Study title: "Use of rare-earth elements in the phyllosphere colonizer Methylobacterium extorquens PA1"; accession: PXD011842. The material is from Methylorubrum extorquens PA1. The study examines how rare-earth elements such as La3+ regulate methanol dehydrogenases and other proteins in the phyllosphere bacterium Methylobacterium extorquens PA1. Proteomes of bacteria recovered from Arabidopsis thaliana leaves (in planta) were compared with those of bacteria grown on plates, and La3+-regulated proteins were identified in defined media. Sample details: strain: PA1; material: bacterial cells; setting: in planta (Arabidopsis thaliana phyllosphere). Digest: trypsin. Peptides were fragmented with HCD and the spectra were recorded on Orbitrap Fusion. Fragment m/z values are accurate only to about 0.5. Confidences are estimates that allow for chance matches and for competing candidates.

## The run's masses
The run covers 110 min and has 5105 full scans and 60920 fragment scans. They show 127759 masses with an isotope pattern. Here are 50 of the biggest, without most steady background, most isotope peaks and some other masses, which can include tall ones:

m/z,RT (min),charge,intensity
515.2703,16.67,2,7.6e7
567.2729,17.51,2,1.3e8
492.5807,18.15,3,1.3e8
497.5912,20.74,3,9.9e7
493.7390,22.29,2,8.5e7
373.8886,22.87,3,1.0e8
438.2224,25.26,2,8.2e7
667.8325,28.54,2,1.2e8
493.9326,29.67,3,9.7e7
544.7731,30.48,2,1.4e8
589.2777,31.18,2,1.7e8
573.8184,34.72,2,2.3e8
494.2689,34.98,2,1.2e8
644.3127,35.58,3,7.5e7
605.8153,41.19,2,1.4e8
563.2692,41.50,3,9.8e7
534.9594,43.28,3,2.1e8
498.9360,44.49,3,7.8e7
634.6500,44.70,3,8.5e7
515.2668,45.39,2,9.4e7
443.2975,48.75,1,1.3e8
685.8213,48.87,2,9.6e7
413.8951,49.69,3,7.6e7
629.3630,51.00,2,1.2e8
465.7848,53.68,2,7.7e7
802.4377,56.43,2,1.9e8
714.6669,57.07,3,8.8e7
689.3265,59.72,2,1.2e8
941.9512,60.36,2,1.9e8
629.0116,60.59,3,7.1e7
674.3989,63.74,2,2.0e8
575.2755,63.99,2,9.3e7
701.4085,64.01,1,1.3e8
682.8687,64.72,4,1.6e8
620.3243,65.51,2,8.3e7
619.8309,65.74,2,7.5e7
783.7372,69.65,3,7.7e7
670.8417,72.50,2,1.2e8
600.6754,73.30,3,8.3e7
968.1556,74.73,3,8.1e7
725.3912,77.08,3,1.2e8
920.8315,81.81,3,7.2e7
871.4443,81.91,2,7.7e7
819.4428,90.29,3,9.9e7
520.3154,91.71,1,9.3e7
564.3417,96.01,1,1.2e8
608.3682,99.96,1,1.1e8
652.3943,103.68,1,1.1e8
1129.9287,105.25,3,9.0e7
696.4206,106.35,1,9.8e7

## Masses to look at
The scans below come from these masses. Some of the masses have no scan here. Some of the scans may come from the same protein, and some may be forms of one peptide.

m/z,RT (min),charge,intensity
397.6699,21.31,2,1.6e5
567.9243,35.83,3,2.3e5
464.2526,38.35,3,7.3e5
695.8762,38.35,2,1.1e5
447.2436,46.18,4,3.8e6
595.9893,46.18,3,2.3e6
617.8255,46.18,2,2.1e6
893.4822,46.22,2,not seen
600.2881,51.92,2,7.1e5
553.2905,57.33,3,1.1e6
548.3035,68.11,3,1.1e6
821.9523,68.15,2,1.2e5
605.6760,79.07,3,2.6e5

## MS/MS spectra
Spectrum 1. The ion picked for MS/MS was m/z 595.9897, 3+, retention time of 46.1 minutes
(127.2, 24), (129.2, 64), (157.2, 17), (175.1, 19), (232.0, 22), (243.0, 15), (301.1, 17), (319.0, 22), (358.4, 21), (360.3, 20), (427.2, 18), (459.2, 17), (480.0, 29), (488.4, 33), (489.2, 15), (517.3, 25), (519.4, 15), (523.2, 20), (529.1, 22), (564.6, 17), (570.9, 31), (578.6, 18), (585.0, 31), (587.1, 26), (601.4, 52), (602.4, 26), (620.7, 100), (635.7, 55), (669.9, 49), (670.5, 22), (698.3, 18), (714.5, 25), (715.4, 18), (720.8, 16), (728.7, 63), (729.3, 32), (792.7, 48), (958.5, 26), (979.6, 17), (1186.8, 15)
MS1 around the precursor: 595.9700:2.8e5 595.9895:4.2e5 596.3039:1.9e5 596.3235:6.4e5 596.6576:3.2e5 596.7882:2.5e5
Suggested sequence: AMKGEPTIDELIANRK (secure)
Marked peaks: 129.2 y1-H2O | 175.1 a2 | 358.4 b7 2+ | 480.0 y8 2+ | 488.4 y4 | 517.3 b5 | 529.1 y14 3+ | 587.1 y10 2+ | 601.4 y5 | 602.4 y5 iso1 | 635.7 y11 2+ | 698.3 b7-NH3 | 714.5 y6 | 728.7 y13 2+ | 792.7 y14 2+ | 958.5 y8

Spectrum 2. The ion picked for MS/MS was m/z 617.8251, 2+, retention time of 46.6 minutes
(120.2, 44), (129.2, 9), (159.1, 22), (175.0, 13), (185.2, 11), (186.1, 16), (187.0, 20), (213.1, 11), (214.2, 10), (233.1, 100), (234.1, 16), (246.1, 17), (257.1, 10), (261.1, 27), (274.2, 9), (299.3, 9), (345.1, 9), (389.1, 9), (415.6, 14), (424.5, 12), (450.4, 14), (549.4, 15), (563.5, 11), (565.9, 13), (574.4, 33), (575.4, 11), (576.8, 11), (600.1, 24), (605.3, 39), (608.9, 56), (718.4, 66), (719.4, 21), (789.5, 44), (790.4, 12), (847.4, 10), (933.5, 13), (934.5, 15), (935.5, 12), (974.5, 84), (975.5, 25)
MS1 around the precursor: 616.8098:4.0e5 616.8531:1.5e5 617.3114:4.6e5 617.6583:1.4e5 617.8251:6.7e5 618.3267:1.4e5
Suggested sequence: FIGQAIETEAR (secure)
Marked peaks: 175.0 y1 | 233.1 a2 | 246.1 y2 | 261.1 b2 | 450.4 y8-H2O 2+ | 605.3 y5 | 608.9 parent-H2O 2+ | 718.4 y6 | 719.4 y6 iso1 | 789.5 y7 | 790.4 y7 iso1 | 974.5 y9 | 975.5 y9 iso1

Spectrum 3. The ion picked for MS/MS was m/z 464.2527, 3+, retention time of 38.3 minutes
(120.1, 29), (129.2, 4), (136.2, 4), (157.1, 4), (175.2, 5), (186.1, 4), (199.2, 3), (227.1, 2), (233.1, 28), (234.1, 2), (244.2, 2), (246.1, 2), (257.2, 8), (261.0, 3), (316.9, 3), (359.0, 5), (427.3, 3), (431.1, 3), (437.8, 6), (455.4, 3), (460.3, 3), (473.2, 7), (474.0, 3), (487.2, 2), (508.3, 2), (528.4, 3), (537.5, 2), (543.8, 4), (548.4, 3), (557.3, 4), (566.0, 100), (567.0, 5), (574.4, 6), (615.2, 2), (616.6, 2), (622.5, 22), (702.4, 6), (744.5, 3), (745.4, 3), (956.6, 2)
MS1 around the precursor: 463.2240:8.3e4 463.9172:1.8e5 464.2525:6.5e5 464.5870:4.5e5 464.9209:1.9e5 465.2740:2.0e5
Suggested sequence: FIGQAIETEARR (secure)
Marked peaks: 120.1 imm F | 175.2 y1 | 233.1 a2 | 261.0 b2 | 437.8 y7 2+ | 473.2 y8 2+ | 537.5 y9 2+ | 566.0 y10 2+ | 622.5 y11 2+

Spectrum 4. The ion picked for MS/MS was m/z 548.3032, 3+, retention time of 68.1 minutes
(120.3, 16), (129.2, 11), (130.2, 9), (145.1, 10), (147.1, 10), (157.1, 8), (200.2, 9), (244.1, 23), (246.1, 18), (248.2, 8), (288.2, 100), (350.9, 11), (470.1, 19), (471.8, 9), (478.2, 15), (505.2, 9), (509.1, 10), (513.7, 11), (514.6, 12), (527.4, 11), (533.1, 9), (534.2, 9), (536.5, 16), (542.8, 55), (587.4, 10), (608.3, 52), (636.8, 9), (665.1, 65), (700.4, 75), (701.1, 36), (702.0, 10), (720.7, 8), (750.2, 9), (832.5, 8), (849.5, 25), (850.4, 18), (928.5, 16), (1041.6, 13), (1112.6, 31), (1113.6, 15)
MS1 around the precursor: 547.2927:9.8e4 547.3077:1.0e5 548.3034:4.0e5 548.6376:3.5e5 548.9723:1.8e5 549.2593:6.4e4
Suggested sequence: SGVALMEIVSRPDLR (secure)
Marked peaks: 145.1 b2 | 157.1 y1-H2O | 244.1 b3 | 288.2 y2 | 478.2 y8 2+ | 608.3 y10 2+ | 665.1 y11 2+ | 700.4 y12 2+ | 750.2 y13 2+

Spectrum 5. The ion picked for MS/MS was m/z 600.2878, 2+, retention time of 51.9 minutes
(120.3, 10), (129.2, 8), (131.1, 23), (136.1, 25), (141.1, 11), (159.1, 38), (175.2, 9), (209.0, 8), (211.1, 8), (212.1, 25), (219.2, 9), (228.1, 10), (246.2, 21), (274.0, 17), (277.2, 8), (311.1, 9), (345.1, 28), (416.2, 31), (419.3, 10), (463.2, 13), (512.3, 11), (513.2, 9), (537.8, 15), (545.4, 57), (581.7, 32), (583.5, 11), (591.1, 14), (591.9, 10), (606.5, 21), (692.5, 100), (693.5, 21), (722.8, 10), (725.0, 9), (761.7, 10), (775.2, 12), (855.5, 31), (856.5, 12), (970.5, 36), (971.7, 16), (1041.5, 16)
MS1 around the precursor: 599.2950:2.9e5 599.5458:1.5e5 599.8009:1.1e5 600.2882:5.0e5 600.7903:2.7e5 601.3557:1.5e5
Suggested sequence: ASADYFEAVAR (secure)
Marked peaks: 120.3 imm F | 131.1 a2 | 136.1 imm Y | 141.1 b2-H2O | 159.1 b2 | 175.2 y1 | 212.1 b3-H2O | 228.1 y2-H2O | 246.2 y2 | 345.1 b4 or y3 | 416.2 y4 | 545.4 y5 | 591.1 parent-H2O 2+ | 692.5 y6 | 693.5 y6 iso1 | 855.5 y7 | 856.5 y7 iso1 | 970.5 y8 | 971.7 y8 iso1 | 1041.5 y9

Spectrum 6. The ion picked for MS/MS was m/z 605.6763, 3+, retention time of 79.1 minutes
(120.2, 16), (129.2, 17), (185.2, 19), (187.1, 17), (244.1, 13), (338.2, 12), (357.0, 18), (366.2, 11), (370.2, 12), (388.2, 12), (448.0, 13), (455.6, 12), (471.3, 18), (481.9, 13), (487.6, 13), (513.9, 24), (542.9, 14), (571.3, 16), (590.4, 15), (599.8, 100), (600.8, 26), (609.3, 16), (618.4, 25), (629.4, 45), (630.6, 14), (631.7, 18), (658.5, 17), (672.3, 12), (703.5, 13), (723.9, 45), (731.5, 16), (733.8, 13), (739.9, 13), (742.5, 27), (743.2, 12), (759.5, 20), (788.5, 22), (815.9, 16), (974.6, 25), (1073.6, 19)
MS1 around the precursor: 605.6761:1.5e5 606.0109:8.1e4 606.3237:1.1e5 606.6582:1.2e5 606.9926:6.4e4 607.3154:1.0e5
Suggested sequence: unknown

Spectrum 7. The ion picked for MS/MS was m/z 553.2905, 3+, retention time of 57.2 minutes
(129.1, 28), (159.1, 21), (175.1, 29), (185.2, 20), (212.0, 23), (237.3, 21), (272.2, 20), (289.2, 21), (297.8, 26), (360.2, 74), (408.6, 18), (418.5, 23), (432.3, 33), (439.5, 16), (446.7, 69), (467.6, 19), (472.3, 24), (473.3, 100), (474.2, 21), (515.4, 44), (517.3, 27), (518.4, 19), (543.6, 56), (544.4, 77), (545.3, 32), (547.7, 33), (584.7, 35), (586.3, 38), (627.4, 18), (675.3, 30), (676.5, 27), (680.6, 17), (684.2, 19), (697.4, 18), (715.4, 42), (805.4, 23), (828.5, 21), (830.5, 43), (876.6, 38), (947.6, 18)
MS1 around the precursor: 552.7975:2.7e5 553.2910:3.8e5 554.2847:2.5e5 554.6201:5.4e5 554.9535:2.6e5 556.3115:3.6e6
Relative to scan 1, this peptide measures about 128.10 Da lighter. Recurring here: scan 1's b5. Shifted by that mass: scan 1's y4 to 360.2 (y3 here), y5 to 473.3 (y4 here), y6 to 586.3 (y5 here), y8 to 830.5 (y7 here).
Suggested sequence: AMKGEPTIDELIANR (secure)
Marked peaks: 175.1 y1 | 185.2 b2-H2O | 237.3 y4 2+ | 272.2 y2-NH3 | 289.2 y2 | 360.2 y3 | 472.3 y8 2+ or b9 2+ | 473.3 y4 | 474.2 y4 iso1 | 517.3 b5 | 547.7 parent-H2O 3+ | 586.3 y5 | 697.4 y6-H2O or b7-H2O | 715.4 y6 | 828.5 b8 | 830.5 y7

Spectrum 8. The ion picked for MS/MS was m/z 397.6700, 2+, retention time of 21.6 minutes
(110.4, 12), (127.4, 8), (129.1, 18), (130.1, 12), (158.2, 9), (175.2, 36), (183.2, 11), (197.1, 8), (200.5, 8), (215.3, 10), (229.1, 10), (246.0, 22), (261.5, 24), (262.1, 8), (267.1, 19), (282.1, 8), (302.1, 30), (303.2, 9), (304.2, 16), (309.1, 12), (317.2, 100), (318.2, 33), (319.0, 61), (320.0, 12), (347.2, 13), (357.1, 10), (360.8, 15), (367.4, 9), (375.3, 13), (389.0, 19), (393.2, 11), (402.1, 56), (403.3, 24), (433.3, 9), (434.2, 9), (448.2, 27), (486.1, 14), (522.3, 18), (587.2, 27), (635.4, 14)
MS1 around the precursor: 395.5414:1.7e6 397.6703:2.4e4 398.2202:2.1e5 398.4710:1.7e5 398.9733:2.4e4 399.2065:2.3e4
Suggested sequence: unassigned

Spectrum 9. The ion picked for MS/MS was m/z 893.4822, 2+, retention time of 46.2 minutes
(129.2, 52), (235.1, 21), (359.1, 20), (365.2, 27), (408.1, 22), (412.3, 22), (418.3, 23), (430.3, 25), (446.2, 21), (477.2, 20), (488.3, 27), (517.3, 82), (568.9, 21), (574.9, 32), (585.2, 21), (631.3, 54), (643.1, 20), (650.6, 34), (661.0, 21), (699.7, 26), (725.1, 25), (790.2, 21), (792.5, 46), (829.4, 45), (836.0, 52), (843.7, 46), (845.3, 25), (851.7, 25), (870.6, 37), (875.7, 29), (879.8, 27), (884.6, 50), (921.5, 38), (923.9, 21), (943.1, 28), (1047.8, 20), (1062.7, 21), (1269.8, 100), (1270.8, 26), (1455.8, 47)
Same neutral mass as scan 1, in a different charge state and at about the same time. The peaks in common include scan 1's b5, y4 and y14 2+.
Suggested sequence: AMKGEPTIDELIANRK (probable)
Marked peaks: 129.2 y1-H2O | 488.3 y4 | 517.3 b5 | 792.5 y14 2+ | 843.7 y7 | 884.6 parent-H2O 2+ | 1269.8 y11 | 1270.8 y11 iso1 | 1455.8 y13

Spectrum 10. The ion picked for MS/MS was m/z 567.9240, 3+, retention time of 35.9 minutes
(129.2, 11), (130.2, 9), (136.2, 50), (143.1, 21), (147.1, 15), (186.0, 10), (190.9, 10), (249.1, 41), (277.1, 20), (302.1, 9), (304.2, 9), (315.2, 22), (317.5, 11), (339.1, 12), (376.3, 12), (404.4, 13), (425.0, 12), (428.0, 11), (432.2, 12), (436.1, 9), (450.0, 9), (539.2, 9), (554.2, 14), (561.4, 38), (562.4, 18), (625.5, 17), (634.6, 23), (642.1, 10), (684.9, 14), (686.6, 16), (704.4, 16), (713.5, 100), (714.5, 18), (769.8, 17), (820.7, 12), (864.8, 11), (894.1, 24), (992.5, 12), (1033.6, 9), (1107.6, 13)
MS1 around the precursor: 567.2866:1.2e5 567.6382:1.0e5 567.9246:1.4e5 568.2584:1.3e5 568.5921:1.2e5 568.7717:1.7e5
Suggested sequence: YLGTC[Carbamidomethyl]DGDMEKGSLR (secure)
Marked peaks: 136.2 imm Y | 249.1 a2 | 277.1 b2 | 432.2 y4 | 554.2 y10 2+ | 634.6 y11 2+ | 684.9 y12 2+ | 704.4 y13-H2O 2+ | 713.5 y13 2+ | 769.8 y14 2+ | 992.5 y9 | 1107.6 y10

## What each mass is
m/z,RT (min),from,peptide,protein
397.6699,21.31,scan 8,not assigned,-
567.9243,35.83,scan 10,YLGTC[Carbamidomethyl]DGDMEKGSLR,gatB
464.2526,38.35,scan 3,FIGQAIETEARR,gatB
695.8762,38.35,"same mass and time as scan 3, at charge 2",FIGQAIETEARR,gatB
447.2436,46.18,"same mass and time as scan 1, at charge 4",AMKGEPTIDELIANRK,fae
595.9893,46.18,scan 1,AMKGEPTIDELIANRK,fae
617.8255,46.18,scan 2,FIGQAIETEAR,gatB
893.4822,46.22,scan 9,AMKGEPTIDELIANRK,fae
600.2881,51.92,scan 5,ASADYFEAVAR,gatB
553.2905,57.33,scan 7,AMKGEPTIDELIANR,fae
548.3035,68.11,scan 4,SGVALMEIVSRPDLR,gatB
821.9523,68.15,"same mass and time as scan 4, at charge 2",SGVALMEIVSRPDLR,gatB
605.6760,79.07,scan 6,not assigned,-

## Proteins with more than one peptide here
- Scans 1, 7 and 9: 2 peptides of Formaldehyde activating enzyme homolog (fae, A0A2N9AUZ8, Methylorubrum extorquens). These scans cover residues 154-169 of its 182 residues.
- Scans 2, 3, 4, 5 and 10: 5 peptides of Aspartyl/glutamyl-tRNA(Asn/Gln) amidotransferase subunit B (gatB, A9VWZ8, Methylorubrum extorquens). These scans cover residues 162-176, 194-208, 236-247 and 339-349 of its 490 residues.